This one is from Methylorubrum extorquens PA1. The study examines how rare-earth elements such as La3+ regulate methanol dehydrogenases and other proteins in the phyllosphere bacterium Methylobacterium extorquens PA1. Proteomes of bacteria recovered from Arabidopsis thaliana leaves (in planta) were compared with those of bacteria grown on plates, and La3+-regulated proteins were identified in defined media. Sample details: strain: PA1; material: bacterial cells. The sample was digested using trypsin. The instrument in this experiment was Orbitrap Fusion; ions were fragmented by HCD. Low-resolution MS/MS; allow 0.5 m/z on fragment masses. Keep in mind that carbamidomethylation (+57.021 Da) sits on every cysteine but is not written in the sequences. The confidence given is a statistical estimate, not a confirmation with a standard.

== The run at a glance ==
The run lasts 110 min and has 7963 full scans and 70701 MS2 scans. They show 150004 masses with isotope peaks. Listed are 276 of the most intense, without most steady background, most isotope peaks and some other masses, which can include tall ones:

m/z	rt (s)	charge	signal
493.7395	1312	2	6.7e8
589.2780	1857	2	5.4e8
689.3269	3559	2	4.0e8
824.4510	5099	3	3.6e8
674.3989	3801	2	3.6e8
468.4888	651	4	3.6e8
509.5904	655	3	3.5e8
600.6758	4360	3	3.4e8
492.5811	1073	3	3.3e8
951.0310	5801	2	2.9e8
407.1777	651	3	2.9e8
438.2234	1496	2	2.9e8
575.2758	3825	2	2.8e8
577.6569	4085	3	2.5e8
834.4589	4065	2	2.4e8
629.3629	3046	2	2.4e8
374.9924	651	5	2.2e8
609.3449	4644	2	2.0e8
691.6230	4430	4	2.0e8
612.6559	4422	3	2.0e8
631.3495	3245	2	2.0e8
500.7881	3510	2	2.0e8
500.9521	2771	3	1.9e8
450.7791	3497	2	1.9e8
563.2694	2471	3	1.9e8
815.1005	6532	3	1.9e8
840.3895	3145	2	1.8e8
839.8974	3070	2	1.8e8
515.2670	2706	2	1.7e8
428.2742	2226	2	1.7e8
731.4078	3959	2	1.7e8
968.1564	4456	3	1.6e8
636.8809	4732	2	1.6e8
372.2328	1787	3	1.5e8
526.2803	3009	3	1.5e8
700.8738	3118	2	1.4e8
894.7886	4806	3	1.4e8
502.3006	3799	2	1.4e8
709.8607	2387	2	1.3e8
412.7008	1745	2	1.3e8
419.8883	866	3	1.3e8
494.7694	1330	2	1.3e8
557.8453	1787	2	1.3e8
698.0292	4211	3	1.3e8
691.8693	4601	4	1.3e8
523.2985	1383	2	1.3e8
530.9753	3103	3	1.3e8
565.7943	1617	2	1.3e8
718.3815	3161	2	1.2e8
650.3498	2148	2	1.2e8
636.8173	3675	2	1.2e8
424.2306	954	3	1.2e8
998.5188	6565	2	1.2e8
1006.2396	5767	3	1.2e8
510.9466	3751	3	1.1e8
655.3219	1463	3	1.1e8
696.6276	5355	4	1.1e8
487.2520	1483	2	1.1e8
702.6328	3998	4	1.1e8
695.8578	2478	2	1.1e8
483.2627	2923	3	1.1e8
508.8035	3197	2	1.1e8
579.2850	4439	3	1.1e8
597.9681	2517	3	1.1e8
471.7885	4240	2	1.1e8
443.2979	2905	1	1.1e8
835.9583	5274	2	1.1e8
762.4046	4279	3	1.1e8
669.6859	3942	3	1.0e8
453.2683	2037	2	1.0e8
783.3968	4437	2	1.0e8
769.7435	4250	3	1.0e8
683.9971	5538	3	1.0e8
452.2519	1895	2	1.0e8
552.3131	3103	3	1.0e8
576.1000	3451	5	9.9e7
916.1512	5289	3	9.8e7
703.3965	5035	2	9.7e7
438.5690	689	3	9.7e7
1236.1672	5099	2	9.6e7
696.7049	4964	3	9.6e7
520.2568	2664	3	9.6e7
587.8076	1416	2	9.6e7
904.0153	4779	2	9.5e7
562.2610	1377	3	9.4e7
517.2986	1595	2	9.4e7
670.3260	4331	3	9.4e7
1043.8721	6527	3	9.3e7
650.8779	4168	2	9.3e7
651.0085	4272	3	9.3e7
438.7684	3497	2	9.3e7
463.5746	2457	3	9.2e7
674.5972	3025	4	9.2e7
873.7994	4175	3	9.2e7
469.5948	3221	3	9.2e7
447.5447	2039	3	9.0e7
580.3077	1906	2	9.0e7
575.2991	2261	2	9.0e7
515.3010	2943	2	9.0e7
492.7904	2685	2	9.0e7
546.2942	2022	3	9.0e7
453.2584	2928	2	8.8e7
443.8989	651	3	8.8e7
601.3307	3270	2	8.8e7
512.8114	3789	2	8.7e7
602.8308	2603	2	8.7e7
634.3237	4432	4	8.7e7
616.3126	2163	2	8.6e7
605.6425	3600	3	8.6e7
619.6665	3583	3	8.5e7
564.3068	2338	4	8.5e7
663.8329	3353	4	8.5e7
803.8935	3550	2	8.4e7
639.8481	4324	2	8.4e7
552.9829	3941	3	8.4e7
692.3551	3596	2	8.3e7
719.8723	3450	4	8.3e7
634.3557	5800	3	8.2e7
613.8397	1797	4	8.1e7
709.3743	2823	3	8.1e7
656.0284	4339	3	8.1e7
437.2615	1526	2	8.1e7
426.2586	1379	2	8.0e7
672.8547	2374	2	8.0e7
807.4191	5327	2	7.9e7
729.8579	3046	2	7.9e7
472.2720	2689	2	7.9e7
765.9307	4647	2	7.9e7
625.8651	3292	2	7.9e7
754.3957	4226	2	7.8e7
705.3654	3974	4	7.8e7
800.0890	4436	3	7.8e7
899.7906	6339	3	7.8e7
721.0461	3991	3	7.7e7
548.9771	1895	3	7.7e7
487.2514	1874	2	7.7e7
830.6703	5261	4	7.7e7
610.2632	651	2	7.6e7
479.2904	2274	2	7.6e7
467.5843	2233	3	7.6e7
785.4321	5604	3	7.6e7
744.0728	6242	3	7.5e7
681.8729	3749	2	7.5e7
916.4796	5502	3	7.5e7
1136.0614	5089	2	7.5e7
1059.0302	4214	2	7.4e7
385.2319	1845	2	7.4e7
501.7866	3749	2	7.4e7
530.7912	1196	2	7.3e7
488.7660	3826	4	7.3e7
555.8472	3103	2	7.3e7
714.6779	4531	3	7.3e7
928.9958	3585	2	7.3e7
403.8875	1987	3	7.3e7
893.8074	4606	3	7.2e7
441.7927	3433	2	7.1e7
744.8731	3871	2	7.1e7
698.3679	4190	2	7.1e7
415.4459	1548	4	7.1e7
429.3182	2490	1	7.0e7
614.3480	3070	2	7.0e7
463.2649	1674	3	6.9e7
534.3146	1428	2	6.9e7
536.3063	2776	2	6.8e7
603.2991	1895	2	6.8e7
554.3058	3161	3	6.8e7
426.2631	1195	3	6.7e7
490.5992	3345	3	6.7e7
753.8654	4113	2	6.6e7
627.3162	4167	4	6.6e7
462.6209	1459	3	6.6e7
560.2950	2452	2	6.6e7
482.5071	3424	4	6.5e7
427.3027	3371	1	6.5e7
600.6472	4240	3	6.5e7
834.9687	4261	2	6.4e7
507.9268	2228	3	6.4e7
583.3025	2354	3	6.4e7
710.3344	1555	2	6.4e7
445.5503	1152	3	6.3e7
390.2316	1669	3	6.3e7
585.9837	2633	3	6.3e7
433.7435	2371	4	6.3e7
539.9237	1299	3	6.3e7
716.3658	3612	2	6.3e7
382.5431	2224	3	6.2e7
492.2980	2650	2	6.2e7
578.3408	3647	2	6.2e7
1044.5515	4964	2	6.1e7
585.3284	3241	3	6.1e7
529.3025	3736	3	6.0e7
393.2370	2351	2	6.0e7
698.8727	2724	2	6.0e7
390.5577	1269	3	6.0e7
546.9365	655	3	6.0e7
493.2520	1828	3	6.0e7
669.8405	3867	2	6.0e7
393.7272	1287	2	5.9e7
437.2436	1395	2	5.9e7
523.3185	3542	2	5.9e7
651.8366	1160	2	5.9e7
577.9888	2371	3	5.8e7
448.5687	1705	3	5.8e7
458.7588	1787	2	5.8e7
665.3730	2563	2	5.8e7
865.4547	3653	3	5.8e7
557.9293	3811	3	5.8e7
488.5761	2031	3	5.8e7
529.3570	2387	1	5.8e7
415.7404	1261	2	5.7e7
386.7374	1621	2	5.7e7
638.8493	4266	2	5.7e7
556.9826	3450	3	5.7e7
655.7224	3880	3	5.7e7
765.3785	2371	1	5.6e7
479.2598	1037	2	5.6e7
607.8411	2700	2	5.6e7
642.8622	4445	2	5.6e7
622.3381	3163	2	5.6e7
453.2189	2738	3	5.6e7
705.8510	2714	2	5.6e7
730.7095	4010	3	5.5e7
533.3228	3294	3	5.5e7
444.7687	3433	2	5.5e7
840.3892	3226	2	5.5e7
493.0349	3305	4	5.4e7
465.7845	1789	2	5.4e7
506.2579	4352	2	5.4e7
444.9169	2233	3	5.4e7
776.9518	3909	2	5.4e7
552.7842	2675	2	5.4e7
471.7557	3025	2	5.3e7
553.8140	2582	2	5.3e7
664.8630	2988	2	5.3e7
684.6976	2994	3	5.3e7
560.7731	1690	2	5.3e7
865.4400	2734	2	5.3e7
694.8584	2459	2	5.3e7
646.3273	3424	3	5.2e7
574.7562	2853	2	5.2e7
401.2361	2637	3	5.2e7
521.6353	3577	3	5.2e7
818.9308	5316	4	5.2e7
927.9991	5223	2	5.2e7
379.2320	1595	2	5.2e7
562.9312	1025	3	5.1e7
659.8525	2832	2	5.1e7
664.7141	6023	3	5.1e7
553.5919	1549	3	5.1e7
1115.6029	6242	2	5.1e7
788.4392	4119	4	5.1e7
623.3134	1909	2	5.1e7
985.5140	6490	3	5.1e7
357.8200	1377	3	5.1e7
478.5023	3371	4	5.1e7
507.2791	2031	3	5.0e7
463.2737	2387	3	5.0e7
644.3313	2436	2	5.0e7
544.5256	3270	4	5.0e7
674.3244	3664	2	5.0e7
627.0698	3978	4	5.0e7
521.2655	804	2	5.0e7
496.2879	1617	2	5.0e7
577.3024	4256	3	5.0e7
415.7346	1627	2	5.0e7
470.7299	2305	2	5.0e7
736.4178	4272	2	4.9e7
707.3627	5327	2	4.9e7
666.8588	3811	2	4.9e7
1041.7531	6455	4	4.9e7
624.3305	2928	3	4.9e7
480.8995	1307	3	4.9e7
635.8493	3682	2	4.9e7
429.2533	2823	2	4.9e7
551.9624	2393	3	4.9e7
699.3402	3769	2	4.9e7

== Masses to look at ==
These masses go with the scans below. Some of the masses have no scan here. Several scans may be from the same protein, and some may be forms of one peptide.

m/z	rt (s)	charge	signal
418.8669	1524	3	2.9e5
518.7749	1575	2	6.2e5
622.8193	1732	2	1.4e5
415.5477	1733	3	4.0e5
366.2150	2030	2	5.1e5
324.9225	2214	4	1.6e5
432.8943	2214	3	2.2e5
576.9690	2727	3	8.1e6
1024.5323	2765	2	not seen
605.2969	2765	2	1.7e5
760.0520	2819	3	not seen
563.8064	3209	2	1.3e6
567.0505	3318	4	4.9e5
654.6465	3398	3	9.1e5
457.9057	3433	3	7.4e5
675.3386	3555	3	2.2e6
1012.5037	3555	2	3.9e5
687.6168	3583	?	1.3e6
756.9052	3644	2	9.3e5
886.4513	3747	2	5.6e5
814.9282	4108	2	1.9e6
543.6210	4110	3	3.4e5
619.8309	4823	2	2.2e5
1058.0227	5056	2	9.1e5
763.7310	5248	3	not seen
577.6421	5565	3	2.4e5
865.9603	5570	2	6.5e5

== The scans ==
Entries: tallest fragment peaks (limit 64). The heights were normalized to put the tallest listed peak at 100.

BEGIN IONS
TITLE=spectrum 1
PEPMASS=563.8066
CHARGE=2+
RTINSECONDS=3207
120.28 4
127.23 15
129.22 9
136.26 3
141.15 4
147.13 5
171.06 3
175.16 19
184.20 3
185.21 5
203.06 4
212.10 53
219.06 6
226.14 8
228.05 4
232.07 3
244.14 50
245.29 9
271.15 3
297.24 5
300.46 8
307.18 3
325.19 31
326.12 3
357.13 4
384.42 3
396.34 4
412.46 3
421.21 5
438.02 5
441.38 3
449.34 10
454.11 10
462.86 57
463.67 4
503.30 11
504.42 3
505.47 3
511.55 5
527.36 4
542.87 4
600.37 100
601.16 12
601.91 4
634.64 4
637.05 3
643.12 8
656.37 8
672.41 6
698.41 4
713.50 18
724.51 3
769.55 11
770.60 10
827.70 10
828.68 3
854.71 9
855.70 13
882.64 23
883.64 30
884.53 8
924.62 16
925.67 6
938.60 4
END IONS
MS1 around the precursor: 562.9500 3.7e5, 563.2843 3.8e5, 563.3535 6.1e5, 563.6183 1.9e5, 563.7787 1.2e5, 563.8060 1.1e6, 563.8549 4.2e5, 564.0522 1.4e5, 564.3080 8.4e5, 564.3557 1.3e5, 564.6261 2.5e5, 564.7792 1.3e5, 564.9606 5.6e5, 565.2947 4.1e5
Leading candidate: AMPNLPASIGR
Certainty: 0.99
Fragment annotation: 175.16: y1 or a2, 185.21: b2-H2O, 203.06: b2, 232.07: y2, 396.34: b4-H2O, 462.86: y9++, 503.30: y5, 504.42: y5 isotope, 527.36: b5, 600.37: y6, 713.50: y7, 827.70: y8, 828.68: y8 isotope, 924.62: y9, 925.67: y9 isotope

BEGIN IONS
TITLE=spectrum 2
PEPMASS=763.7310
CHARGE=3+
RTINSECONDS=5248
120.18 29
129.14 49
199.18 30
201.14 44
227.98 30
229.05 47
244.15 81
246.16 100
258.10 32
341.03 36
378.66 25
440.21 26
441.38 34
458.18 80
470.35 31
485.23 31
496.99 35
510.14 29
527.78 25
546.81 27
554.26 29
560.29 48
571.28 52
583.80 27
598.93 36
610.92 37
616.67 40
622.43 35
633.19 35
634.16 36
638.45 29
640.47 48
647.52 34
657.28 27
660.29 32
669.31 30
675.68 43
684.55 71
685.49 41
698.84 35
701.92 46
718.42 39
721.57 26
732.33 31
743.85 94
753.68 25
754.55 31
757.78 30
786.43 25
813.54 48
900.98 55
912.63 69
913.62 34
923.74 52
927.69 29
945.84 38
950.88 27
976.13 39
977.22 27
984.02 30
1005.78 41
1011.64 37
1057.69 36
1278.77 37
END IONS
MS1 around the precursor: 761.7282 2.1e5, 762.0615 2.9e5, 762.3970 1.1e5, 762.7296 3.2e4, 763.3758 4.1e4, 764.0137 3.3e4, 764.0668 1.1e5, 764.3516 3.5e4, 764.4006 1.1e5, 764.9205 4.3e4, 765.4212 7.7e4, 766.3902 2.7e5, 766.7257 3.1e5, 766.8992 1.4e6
Leading candidate: AKEELM(ox)QFDGLVVEILPDAR
Certainty: 0.98
Fragment annotation: 120.18: imm. F, 246.16: y2, 440.21: b4-H2O or y4-H2O, 458.18: y4 or b4, 571.28: y5 or b5, 684.55: y6, 685.49: y6 isotope, 718.42: b6, 757.78: parent-H2O+++, 786.43: y14++, 813.54: y7, 912.63: y8, 913.62: y8 isotope, 1011.64: y9, 1278.77: b11

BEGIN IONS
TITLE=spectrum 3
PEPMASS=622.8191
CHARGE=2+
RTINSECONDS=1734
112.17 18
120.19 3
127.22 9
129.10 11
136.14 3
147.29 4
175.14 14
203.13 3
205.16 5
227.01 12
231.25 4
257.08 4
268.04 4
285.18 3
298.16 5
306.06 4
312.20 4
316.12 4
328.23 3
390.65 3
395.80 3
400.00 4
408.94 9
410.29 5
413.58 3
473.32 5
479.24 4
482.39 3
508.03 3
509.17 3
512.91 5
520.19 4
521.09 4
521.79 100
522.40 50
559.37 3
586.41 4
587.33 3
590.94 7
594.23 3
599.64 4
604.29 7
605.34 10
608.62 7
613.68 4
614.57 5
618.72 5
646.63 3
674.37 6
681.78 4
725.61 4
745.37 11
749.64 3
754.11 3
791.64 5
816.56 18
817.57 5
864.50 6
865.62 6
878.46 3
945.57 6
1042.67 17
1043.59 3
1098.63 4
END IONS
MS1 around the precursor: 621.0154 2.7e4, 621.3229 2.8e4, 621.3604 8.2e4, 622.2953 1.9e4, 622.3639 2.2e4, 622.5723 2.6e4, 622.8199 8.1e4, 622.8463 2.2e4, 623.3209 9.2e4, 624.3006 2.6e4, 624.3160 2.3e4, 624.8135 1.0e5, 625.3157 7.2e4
Leading candidate: AMPEAAEELKR
Certainty: 0.99
Fragment annotation: 175.14: y1 or a2, 203.13: b2, 285.18: y2-H2O, 408.94: y7++, 482.39: b5-H2O, 521.79: y9++, 674.37: y5, 745.37: y6, 816.56: y7, 817.57: y7 isotope, 945.57: y8, 1042.67: y9, 1043.59: y9 isotope

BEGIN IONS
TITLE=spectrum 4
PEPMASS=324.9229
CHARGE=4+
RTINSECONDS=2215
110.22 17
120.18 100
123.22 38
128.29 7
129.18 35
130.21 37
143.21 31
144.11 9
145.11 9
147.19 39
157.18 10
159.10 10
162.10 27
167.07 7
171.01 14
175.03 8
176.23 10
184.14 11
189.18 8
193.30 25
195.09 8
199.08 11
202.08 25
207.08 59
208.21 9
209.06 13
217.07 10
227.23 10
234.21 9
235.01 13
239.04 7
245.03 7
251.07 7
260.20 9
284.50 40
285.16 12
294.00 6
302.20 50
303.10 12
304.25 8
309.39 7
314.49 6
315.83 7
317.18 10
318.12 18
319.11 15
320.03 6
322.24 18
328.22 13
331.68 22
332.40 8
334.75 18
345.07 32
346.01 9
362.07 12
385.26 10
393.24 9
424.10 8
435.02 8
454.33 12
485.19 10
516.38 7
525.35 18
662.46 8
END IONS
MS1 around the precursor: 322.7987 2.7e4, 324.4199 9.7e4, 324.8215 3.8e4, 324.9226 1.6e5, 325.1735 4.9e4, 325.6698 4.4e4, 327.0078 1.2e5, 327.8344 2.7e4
Leading candidate: SFTDALHAHGLK
Certainty: 0.99
Fragment annotation: 110.22: imm. H, 120.18: imm. F, 129.18: y1-H2O, 147.19: y1, 207.08: a2, 235.01: b2, 260.20: y2, 309.39: b6-H2O++, 317.18: y3, 318.12: b6++ or b3-H2O, 331.68: y6++, 424.10: y8++, 454.33: y4, 525.35: y5, 662.46: y6

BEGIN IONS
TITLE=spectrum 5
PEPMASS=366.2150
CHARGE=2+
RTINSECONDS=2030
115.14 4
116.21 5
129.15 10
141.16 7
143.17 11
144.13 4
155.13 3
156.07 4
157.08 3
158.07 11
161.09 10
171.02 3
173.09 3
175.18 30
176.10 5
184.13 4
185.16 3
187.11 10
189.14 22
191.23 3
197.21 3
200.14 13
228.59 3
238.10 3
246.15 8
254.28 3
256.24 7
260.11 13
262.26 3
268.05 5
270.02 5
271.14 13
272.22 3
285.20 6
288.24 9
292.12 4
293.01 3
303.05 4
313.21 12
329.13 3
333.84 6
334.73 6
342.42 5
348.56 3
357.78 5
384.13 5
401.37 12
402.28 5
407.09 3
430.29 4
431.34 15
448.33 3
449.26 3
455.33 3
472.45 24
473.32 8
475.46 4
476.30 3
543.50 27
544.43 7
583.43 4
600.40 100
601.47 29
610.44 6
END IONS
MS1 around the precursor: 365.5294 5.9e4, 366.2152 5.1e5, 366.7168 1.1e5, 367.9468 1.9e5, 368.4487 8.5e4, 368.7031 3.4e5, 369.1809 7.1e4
Leading candidate: MGAALLR
Certainty: 0.99
Fragment annotation: 158.07: y1-NH3, 161.09: a2, 171.02: b2-H2O, 175.18: y1, 189.14: b2, 260.11: b3, 271.14: y2-NH3, 288.24: y2, 313.21: b4-H2O, 401.37: y3, 455.33: y4-NH3, 472.45: y4, 473.32: y4 isotope, 543.50: y5, 544.43: y5 isotope, 583.43: y6-NH3, 600.40: y6, 601.47: y6 isotope

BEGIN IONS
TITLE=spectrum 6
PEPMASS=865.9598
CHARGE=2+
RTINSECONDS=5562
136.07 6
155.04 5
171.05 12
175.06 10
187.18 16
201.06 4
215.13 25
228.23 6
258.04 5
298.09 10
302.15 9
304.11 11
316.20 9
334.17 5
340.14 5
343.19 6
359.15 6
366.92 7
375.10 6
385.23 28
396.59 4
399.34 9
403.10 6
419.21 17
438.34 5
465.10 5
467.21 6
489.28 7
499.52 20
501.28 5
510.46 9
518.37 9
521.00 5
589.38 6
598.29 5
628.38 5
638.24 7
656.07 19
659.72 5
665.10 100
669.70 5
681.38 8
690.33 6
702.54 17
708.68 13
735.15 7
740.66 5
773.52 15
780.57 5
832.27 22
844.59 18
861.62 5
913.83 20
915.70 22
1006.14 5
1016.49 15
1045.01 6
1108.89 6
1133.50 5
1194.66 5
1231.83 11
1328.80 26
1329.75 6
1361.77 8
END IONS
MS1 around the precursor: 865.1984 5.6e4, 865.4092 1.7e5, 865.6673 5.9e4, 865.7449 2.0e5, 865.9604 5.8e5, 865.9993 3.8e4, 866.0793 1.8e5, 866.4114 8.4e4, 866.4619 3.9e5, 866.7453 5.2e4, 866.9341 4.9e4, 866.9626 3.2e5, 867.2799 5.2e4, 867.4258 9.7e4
Leading candidate: DVTSPGGTTAAALAVLMR
Certainty: 0.99
Fragment annotation: 175.06: y1, 187.18: a2, 215.13: b2, 298.09: b3-H2O, 316.20: b3, 385.23: b4-H2O, 403.10: b4, 419.21: y3, 501.28: y4-NH3, 518.37: y4, 589.38: y5, 656.07: y14-H2O++, 665.10: y14++, 702.54: y6, 708.68: y15++, 773.52: y7, 844.59: y8, 915.70: y9, 1231.83: y13, 1328.80: y14, 1329.75: y14 isotope

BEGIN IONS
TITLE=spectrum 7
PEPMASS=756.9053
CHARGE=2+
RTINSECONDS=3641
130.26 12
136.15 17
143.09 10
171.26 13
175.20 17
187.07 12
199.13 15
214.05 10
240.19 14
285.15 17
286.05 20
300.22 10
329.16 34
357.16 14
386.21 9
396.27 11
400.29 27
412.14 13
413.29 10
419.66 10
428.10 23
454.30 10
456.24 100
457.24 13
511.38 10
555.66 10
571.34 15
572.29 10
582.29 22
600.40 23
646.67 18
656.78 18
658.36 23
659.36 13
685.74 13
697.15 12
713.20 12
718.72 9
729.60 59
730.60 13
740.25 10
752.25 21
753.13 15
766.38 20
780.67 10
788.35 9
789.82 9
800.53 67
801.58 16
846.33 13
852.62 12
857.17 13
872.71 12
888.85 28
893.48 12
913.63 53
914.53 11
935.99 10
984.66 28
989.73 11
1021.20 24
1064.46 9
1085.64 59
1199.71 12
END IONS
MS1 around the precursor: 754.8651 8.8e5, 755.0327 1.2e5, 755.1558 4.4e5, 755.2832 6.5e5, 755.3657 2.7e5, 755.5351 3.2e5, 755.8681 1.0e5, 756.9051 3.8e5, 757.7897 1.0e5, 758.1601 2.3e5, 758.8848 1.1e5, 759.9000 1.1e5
Leading candidate: AAADVTALAASDPALR
Certainty: 0.99
Fragment annotation: 143.09: b2, 175.20: y1, 214.05: b3, 329.16: b4, 400.29: a5, 456.24: y4, 457.24: y4 isotope, 511.38: b6-H2O, 571.34: y5, 582.29: b7-H2O, 600.40: b7, 658.36: y6, 659.36: y6 isotope, 729.60: y7, 730.60: y7 isotope, 766.38: b9-H2O, 800.53: y8, 801.58: y8 isotope, 913.63: y9, 914.53: y9 isotope, 984.66: y10, 1085.64: y11

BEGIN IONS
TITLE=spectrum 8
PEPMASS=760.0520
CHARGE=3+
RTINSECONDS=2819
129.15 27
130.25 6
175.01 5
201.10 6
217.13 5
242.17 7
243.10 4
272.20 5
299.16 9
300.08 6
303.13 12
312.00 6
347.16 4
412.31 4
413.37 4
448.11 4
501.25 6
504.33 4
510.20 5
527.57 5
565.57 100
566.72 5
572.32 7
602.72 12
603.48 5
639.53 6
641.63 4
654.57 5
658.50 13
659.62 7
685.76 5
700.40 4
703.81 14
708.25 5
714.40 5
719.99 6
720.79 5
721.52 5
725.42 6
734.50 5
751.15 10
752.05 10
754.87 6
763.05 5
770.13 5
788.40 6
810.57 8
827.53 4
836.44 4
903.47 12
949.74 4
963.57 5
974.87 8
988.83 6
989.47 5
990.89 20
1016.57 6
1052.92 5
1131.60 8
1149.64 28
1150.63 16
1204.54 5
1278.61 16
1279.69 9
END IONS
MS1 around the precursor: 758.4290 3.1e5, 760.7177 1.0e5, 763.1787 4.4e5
Leading candidate: AARPAFYADADYRPLPAEGAR
Certainty: 0.90
Fragment annotation: 175.01: y1, 299.16: b3, 303.13: y3, 565.57: y10++, 658.50: y12++, 751.15: y14++, 810.57: y8, 963.57: b9, 990.89: y18++, 1016.57: b10-H2O, 1131.60: b11-H2O, 1149.64: b11, 1150.63: b11 isotope

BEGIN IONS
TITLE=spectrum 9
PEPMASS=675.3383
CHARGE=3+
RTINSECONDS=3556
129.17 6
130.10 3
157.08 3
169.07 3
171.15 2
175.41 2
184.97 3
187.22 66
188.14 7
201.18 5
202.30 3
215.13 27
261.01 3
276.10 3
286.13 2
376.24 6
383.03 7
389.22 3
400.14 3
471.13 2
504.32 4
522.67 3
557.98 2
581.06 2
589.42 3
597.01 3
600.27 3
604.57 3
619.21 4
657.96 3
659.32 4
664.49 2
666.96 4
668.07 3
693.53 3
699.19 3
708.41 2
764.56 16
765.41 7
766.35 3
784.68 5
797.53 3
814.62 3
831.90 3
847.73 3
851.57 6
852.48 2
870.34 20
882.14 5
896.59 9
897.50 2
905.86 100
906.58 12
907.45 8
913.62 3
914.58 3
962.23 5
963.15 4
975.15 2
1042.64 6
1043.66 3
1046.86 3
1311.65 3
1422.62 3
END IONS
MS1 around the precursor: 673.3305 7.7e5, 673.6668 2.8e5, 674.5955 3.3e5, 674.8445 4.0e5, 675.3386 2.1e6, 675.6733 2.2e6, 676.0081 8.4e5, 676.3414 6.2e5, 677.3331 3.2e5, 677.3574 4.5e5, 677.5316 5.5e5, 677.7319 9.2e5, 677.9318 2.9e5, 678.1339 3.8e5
Leading candidate: TLAGDRVTVEMSPYDLEK
Certainty: 0.99
Fragment annotation: 129.17: y1-H2O, 187.22: a2, 215.13: b2, 276.10: y2, 286.13: b3, 389.22: y3, 504.32: y4, 764.56: y6, 765.41: y6 isotope, 797.53: b8-NH3, 814.62: b8, 851.57: y7, 852.48: y7 isotope, 870.34: y15++, 896.59: y16-H2O++ or b9-NH3, 905.86: y16++, 913.62: b9, 962.23: y17++, 1042.64: b10, 1043.66: b10 isotope, 1311.65: y11

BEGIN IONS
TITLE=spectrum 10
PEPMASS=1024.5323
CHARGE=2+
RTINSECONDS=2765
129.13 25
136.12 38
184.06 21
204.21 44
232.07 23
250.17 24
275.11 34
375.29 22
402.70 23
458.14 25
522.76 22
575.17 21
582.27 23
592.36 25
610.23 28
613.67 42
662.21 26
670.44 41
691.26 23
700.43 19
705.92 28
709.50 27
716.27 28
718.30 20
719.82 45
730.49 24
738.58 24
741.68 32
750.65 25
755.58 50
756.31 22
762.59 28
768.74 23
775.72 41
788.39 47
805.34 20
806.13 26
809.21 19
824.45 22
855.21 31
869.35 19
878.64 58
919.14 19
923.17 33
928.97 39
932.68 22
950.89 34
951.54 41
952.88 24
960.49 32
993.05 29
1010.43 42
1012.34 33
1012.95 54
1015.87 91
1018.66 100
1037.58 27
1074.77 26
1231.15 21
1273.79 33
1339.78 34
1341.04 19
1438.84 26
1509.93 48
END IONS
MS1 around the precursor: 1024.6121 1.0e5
Leading candidate: YRVQLDQGHEIVAYTAGK
Certainty: 0.99
Fragment annotation: 129.13: y1-H2O, 204.21: y2, 275.11: y3, 592.36: y6-H2O, 610.23: y6, 670.44: b11++, 709.50: y7, 755.58: b13++, 775.72: b6, 923.17: b16++, 932.68: a8, 951.54: y9, 960.49: b8, 1015.87: parent-H2O++, 1273.79: y12, 1339.78: b11, 1438.84: b12, 1509.93: b13

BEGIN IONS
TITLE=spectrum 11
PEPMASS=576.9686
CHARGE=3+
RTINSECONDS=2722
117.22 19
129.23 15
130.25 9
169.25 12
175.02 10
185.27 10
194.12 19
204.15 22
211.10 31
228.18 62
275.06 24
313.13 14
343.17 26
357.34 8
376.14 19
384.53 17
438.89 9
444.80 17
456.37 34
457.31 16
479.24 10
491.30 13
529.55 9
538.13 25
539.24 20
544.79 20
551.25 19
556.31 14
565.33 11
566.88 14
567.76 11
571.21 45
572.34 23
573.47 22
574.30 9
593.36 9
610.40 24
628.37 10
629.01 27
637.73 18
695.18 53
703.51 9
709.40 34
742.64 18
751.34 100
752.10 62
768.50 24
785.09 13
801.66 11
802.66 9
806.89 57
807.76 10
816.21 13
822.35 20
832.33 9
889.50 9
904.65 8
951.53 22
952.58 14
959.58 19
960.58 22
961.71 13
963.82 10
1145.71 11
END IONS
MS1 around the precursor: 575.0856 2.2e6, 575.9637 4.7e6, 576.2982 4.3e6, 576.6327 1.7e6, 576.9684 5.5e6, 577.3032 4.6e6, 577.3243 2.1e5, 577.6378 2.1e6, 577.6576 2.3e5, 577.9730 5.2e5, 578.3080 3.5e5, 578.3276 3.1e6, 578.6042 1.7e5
Relative to scan 10, this peptide measures about 319.17 Da lighter. Recurring here: that scan's y2, y3, y6, y7 and y9. Moved by the same mass: that scan's b6 to 456.37 (b4 here).
Leading candidate: VQLDQGHEIVAYTAGK
Certainty: 0.99
Fragment annotation: 204.15: y2, 211.10: b2-NH3, 228.18: b2, 275.06: y3, 376.14: y4, 456.37: b4, 544.79: y10++, 571.21: parent-H2O+++, 593.36: y6-NH3, 610.40: y6, 637.73: y12++, 695.18: y13++, 709.40: y7, 751.34: y14++, 822.35: y8, 951.53: y9, 952.58: y9 isotope, 1145.71: y11

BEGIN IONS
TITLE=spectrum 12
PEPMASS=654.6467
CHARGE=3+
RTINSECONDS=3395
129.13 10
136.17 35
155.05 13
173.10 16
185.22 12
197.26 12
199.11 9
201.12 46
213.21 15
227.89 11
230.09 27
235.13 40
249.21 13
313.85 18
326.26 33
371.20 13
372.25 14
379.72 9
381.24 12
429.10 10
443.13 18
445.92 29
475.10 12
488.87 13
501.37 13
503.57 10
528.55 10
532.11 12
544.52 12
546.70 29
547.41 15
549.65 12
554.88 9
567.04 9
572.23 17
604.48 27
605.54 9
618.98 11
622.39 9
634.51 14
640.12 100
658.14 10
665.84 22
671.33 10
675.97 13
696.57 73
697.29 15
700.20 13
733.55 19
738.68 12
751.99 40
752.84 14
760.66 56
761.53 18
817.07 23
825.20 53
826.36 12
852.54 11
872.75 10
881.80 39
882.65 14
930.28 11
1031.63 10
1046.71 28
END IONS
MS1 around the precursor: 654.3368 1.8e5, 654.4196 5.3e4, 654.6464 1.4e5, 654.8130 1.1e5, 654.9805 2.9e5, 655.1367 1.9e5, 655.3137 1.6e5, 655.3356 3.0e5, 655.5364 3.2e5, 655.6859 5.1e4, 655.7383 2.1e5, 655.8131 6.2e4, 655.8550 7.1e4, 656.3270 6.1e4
Leading candidate: AELEQIADSDEVREAMR
Certainty: 0.99
Fragment annotation: 173.10: a2, 201.12: b2, 381.24: y6++, 443.13: b4, 445.92: y7++, 503.57: y8++, 546.70: y9++, 604.48: y10++, 640.12: y11++, 696.57: y12++, 760.66: y13++, 825.20: y14++, 881.80: y15++

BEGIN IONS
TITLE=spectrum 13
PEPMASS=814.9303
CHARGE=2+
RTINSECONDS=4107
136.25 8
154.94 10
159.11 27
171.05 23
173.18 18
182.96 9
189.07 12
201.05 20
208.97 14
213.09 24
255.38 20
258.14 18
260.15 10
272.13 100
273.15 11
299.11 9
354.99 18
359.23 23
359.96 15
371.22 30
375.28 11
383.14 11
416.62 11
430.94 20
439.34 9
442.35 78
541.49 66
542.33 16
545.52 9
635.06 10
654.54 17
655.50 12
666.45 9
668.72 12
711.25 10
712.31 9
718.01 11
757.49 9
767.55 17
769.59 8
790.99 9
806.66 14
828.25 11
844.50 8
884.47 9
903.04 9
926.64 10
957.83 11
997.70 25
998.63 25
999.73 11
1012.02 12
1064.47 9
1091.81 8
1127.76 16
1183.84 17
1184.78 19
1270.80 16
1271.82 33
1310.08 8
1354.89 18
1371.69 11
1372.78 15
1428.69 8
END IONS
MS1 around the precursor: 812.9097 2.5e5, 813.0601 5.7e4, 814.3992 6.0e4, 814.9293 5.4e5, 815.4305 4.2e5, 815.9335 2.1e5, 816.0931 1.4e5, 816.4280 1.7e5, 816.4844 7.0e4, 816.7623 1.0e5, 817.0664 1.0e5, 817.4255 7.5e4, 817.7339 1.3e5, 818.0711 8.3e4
Leading candidate: SAVTSGEDDLLVAVPR
Certainty: 0.99
Fragment annotation: 159.11: b2, 258.14: b3, 272.13: y2, 359.23: b4, 371.22: y3, 442.35: y4, 541.49: y5, 542.33: y5 isotope, 654.54: y6, 767.55: y7, 844.50: b9-H2O, 997.70: y9, 1183.84: y11, 1270.80: y12, 1371.69: y13

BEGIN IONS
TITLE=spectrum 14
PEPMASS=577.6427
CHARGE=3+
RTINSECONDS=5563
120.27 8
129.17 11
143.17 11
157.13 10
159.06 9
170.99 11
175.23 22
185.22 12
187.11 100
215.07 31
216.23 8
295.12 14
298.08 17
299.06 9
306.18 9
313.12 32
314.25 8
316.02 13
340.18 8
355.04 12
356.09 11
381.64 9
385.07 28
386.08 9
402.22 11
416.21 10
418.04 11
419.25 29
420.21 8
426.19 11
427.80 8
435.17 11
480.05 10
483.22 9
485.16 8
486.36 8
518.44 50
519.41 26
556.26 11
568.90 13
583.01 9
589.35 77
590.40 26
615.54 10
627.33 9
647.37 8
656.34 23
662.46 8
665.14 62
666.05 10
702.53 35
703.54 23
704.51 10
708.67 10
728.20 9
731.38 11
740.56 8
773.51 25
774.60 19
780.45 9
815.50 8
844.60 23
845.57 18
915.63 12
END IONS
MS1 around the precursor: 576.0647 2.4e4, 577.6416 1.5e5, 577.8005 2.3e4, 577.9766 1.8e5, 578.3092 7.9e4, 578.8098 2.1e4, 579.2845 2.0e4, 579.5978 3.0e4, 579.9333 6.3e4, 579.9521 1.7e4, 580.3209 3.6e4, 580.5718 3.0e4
The same neutral mass as scan 6, in a different charge state and at about the same time. Recurring here: scan 6's y4, y5, y6, y7, y8, y9, y14++ and y15++.
Leading candidate: DVTSPGGTTAAALAVLMR
Certainty: 0.99
Fragment annotation: 157.13: y1-H2O, 175.23: y1, 187.11: a2, 215.07: b2, 306.18: y2, 316.02: b3, 402.22: y3-NH3, 419.25: y3, 420.21: y3 isotope, 480.05: b11++, 518.44: y4, 589.35: y5, 590.40: y5 isotope, 665.14: y14++, 702.53: y6, 708.67: y15++, 773.51: y7, 844.60: y8, 915.63: y9

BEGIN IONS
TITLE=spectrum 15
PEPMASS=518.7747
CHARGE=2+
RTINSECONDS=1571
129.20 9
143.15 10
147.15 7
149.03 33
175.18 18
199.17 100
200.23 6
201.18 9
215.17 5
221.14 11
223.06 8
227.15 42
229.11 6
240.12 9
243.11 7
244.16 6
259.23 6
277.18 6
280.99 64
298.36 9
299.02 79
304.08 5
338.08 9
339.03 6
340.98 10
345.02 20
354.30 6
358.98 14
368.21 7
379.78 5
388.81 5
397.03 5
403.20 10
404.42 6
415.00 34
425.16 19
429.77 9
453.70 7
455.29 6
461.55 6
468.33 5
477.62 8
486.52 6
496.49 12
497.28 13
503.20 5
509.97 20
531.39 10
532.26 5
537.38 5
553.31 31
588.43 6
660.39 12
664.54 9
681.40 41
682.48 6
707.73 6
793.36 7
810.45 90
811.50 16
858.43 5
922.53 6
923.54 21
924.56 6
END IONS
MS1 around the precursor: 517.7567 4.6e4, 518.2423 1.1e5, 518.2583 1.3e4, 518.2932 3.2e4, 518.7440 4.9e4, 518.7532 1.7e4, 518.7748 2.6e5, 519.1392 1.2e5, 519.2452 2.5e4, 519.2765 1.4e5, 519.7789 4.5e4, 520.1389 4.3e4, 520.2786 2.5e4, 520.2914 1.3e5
Leading candidate: LLEQQSYR
Certainty: 0.99
Fragment annotation: 175.18: y1, 199.17: a2, 227.15: b2, 277.18: y4++, 425.16: y3, 509.97: parent-H2O++, 553.31: y4, 681.40: y5, 793.36: y6-NH3, 810.45: y6, 811.50: y6 isotope, 923.54: y7, 924.56: y7 isotope

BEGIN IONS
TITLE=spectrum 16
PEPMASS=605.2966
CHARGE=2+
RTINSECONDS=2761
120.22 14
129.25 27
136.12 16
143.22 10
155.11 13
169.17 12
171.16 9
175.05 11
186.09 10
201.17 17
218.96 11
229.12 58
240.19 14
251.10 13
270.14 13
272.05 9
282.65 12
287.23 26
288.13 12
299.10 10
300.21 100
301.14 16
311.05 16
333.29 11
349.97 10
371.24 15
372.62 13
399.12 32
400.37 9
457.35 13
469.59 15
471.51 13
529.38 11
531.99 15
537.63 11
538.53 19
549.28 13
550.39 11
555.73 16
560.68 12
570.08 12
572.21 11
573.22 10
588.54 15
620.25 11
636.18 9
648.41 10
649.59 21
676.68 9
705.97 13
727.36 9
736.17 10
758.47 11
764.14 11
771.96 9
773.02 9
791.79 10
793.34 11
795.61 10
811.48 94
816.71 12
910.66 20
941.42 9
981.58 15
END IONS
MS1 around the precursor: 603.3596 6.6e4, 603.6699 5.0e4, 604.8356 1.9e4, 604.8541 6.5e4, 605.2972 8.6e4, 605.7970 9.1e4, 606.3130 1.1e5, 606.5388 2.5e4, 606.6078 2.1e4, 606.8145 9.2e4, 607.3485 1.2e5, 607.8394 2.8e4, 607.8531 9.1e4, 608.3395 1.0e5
Leading candidate: unknown

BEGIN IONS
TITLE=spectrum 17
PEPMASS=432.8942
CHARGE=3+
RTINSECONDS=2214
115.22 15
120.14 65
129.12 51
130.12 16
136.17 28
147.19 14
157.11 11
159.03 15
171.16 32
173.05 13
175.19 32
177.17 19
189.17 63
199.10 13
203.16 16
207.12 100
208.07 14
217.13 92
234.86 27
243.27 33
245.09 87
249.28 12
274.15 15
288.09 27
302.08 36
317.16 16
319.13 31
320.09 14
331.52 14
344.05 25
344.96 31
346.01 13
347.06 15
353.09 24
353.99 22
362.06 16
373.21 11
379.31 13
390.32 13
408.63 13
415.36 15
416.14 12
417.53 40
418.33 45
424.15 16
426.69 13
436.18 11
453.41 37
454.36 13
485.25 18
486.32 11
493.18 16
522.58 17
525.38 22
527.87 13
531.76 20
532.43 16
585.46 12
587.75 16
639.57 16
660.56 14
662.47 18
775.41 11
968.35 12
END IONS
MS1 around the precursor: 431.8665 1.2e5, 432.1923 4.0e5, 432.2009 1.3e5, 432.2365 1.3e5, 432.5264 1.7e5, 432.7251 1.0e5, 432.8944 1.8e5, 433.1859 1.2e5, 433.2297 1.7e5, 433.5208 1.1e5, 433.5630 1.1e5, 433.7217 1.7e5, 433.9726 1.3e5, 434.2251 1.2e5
Same neutral mass as scan 4, at another charge and at about the same time. Recurring here: scan 4's y1, y3, y5, y6 and y8++.
Leading candidate: SFTDALHAHGLK
Certainty: 0.99
Fragment annotation: 120.14: imm. F, 129.12: y1-H2O, 147.19: y1, 207.12: a2, 217.13: b2-H2O, 317.16: y3, 424.15: y8++, 436.18: y4-H2O, 525.38: y5, 531.76: y10++, 662.47: y6, 775.41: y7

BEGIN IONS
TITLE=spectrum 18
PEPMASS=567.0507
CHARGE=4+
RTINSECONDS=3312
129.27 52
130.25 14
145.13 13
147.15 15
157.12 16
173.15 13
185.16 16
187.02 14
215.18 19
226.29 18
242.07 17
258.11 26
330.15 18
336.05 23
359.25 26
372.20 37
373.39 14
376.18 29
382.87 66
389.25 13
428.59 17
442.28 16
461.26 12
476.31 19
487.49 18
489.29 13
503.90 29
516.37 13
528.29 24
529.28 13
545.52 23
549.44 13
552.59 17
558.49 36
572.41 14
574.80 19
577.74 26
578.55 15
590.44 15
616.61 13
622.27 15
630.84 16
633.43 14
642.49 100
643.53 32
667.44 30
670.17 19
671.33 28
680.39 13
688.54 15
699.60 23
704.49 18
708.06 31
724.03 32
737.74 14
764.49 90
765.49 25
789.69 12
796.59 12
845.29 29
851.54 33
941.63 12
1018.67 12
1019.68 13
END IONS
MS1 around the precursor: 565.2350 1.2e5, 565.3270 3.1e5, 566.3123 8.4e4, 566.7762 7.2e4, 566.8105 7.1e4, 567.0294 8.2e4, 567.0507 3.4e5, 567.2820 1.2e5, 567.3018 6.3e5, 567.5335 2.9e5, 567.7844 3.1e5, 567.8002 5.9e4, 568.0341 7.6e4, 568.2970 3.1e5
Compared with scan 9, the neutral mass is about 241.18 Da heavier. The peaks in common include that scan's y3, y6 and y7.
Leading candidate: IKTLAGDRVTVEMSPYDLEK
Certainty: 0.99
Fragment annotation: 129.27: y1-H2O, 147.15: y1, 382.87: y6++, 389.25: y3, 633.43: b12-H2O++, 642.49: b12++, 667.44: y5, 708.06: b13++, 764.49: y6, 765.49: y6 isotope, 851.54: y7

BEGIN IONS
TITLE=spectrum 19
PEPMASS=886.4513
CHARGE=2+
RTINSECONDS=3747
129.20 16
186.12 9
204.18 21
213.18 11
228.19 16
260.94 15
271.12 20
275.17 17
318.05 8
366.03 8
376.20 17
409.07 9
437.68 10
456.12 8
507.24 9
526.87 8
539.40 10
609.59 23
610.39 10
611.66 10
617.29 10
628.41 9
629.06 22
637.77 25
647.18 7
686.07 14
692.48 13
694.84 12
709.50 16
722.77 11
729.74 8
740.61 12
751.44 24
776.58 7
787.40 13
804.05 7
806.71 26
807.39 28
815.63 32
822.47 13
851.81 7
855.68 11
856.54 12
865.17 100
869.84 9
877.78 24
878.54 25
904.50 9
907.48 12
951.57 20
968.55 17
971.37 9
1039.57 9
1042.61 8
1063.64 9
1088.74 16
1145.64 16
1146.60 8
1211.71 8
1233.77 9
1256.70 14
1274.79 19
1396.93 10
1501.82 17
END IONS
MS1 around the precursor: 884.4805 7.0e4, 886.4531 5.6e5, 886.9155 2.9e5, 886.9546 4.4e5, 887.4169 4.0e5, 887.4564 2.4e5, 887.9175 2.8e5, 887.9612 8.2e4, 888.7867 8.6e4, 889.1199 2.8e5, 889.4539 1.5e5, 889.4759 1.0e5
Relative to scan 11, the neutral mass is about 43.00 Da heavier. The peaks in common include that scan's y3, y4, y7, y8, y9, y11, y13++ and y14++. Moved by the same mass: that scan's b2 to 271.12.
Leading candidate: (carb)-VQLDQGHEIVAYTAGK
Certainty: 0.75
Fragment annotation: 186.12: y2-H2O, 204.18: y2, 271.12: b2, 275.17: y3, 376.20: y4, 539.40: y5, 686.07: y13-H2O++, 692.48: y7-NH3, 694.84: y13++, 709.50: y7, 751.44: y14++, 815.63: y15++, 822.47: y8, 877.78: parent-H2O++, 951.57: y9, 1063.64: b9, 1088.74: y10, 1145.64: y11, 1146.60: y11 isotope, 1233.77: b11, 1256.70: y12-NH3, 1501.82: y14

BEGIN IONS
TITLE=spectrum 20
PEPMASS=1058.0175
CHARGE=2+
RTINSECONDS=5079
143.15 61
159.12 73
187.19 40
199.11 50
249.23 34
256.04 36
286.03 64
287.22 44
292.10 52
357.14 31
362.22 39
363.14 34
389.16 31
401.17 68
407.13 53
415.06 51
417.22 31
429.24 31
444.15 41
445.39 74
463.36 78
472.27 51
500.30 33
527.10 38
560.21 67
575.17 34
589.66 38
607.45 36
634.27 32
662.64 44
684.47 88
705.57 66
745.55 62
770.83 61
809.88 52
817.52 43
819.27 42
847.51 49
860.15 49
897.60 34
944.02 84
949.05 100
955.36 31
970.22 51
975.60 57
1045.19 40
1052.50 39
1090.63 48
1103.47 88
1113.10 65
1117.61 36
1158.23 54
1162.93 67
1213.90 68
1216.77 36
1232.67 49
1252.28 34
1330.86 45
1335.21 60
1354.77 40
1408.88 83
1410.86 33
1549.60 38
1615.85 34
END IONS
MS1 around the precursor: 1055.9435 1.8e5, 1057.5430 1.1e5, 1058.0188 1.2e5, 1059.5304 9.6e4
Leading candidate: WVDVVGGGEITAEGDGLDLGR
Certainty: 0.90
Fragment annotation: 286.03: b2, 401.17: b3, 500.30: b4, 745.55: y7, 1103.47: y11, 1216.77: y12, 1615.85: y17

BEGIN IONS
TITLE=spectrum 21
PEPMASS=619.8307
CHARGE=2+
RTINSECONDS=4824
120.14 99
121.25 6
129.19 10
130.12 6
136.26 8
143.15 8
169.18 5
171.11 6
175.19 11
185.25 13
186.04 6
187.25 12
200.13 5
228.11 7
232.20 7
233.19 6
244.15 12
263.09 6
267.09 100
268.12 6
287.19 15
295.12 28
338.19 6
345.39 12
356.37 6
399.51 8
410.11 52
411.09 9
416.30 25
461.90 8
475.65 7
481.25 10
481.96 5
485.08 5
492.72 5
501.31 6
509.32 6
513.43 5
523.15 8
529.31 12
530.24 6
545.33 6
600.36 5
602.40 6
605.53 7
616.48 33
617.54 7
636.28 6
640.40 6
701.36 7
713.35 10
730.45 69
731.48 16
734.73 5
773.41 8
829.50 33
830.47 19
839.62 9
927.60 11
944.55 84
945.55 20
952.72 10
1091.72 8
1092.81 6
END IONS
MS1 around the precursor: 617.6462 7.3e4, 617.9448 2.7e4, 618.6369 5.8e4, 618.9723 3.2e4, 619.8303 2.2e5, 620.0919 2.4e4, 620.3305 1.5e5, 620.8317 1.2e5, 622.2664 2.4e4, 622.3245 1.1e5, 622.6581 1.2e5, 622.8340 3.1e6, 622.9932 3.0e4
Leading candidate: FFDVNSLAGLR
Certainty: 0.99
Fragment annotation: 175.19: y1, 267.09: a2, 295.12: b2, 345.39: y3, 410.11: b3, 411.09: b3 isotope, 416.30: y4, 481.25: a4, 509.32: b4, 529.31: y5, 616.48: y6, 617.54: y6 isotope, 713.35: y7-NH3, 730.45: y7, 731.48: y7 isotope, 829.50: y8, 830.47: y8 isotope, 927.60: y9-NH3, 944.55: y9, 945.55: y9 isotope, 1091.72: y10, 1092.81: y10 isotope

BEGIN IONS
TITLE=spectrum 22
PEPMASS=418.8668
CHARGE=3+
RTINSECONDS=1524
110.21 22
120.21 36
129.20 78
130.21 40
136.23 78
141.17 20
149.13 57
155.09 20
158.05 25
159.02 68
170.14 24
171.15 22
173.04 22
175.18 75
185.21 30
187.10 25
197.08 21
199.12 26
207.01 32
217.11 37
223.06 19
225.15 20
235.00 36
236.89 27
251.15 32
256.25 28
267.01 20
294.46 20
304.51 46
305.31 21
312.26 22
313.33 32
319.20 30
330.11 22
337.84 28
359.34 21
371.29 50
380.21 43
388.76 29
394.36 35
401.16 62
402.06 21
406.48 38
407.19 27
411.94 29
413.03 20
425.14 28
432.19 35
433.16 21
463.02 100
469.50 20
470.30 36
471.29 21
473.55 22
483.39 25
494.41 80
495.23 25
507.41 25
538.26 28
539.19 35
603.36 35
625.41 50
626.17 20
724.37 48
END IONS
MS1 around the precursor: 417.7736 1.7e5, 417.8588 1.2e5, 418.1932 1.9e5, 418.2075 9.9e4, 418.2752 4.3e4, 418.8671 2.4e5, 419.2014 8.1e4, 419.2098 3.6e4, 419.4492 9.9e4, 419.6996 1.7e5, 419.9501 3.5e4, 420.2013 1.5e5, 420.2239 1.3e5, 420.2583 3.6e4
Leading candidate: GGSEIWSHPER
Certainty: 0.95
Fragment annotation: 110.21: imm. H, 159.02: imm. W, 175.18: y1, 313.33: y5++, 359.34: b7++, 401.16: y3, 402.06: y3 isotope, 406.48: y6++, 463.02: y7++, 538.26: y4, 625.41: y5

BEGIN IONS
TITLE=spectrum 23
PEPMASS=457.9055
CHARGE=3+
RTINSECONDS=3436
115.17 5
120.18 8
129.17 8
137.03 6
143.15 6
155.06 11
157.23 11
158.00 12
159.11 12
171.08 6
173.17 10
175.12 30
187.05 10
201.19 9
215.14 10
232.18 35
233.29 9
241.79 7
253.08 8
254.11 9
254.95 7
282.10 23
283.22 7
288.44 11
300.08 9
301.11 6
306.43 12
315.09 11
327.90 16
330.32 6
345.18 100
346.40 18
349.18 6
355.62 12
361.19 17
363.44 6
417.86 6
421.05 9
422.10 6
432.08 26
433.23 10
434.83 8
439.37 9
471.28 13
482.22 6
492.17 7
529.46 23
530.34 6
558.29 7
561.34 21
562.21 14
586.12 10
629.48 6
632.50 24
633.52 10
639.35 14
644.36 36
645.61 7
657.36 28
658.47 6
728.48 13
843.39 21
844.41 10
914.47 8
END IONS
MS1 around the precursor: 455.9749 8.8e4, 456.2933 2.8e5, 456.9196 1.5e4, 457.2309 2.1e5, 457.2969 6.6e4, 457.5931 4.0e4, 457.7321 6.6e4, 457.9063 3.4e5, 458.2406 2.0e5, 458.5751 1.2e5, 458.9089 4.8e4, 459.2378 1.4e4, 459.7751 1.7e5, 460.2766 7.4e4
Leading candidate: SVHDFAADALLGR
Certainty: 0.99
Fragment annotation: 120.18: imm. F, 159.11: a2, 173.17: y3++, 175.12: y1, 187.05: b2, 215.14: y2-NH3, 232.18: y2, 345.18: y3, 529.46: y5, 530.34: y5 isotope, 558.29: a5, 639.35: b6-H2O, 644.36: y6, 657.36: b6, 658.47: b6 isotope, 728.48: b7, 843.39: b8, 844.41: b8 isotope, 914.47: b9

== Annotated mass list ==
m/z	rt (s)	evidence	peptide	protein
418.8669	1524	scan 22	GGSEIWSHPER	4-alpha-glucanotransferase (A0AAX3W919)
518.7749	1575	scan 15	LLEQQSYR	4-alpha-glucanotransferase (A0AAX3W919)
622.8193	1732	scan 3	AMPEAAEELKR	4-alpha-glucanotransferase (A0AAX3W919)
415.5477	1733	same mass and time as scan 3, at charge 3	AMPEAAEELKR	4-alpha-glucanotransferase (A0AAX3W919)
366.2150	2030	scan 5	MGAALLR	proC
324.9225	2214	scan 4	SFTDALHAHGLK	4-alpha-glucanotransferase (A0AAX3W919)
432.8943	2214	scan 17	SFTDALHAHGLK	4-alpha-glucanotransferase (A0AAX3W919)
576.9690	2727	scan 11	VQLDQGHEIVAYTAGK	infA
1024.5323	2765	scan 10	YRVQLDQGHEIVAYTAGK	infA
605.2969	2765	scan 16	not assigned	-
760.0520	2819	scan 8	AARPAFYADADYRPLPAEGAR	4-alpha-glucanotransferase (A0AAX3W919)
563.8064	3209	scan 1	AMPNLPASIGR	proC
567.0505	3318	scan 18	IKTLAGDRVTVEMSPYDLEK	infA
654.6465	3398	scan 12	AELEQIADSDEVREAMR	Thioredoxin domain-containing protein (A0A2N9AUT4)
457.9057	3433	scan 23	SVHDFAADALLGR	4-alpha-glucanotransferase (A0AAX3W919)
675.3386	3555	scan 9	TLAGDRVTVEMSPYDLEK	infA
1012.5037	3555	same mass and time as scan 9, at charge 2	TLAGDRVTVEMSPYDLEK	infA
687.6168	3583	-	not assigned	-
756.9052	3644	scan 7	AAADVTALAASDPALR	Thioredoxin domain-containing protein (A0A2N9AUT4)
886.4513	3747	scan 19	(carb)-VQLDQGHEIVAYTAGK (uncertain)	infA, if the peptide is right
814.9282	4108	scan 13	SAVTSGEDDLLVAVPR	4-alpha-glucanotransferase (A0AAX3W919)
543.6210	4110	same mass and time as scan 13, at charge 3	SAVTSGEDDLLVAVPR	4-alpha-glucanotransferase (A0AAX3W919)
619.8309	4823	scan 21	FFDVNSLAGLR	4-alpha-glucanotransferase (A0AAX3W919)
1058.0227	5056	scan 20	WVDVVGGGEITAEGDGLDLGR	4-alpha-glucanotransferase (A0AAX3W919)
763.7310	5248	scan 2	AKEELM(ox)QFDGLVVEILPDAR	infA
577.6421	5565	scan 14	DVTSPGGTTAAALAVLMR	proC
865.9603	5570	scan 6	DVTSPGGTTAAALAVLMR	proC

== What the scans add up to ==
- Scans 1, 5, 6 and 14: 3 peptides of Pyrroline-5-carboxylate reductase (proC, B7KZT2, Methylorubrum extorquens). These scans cover residues 23-29, 125-135 and 236-253 of its 277 residues.
- Scans 2, 9, 10, 11 and 18: 5 peptides of Translation initiation factor IF-1 (infA, A0A1S1P2X5, Methylorubrum extorquens). These scans cover residues 2-39 and 45-64 of its 91 residues. Scan 19 may belong here too.
- Scans 3, 4, 8, 13, 15, 17, 20, 21, 22 and 23: 9 peptides of 4-alpha-glucanotransferase (KEC54_15260, A0AAX3W919, Methylorubrum extorquens). These scans cover residues 404-414, 785-796, 933-943, 982-989, 1005-1015, 1222-1234, 1538-1558, 1568-1583 and 1612-1632 of its 1646 residues.
- Scans 7 and 12: 2 peptides of Thioredoxin domain-containing protein (TK0001_4503, A0A2N9AUT4, Methylorubrum extorquens). These scans cover residues 85-100 and 163-179 of its 228 residues.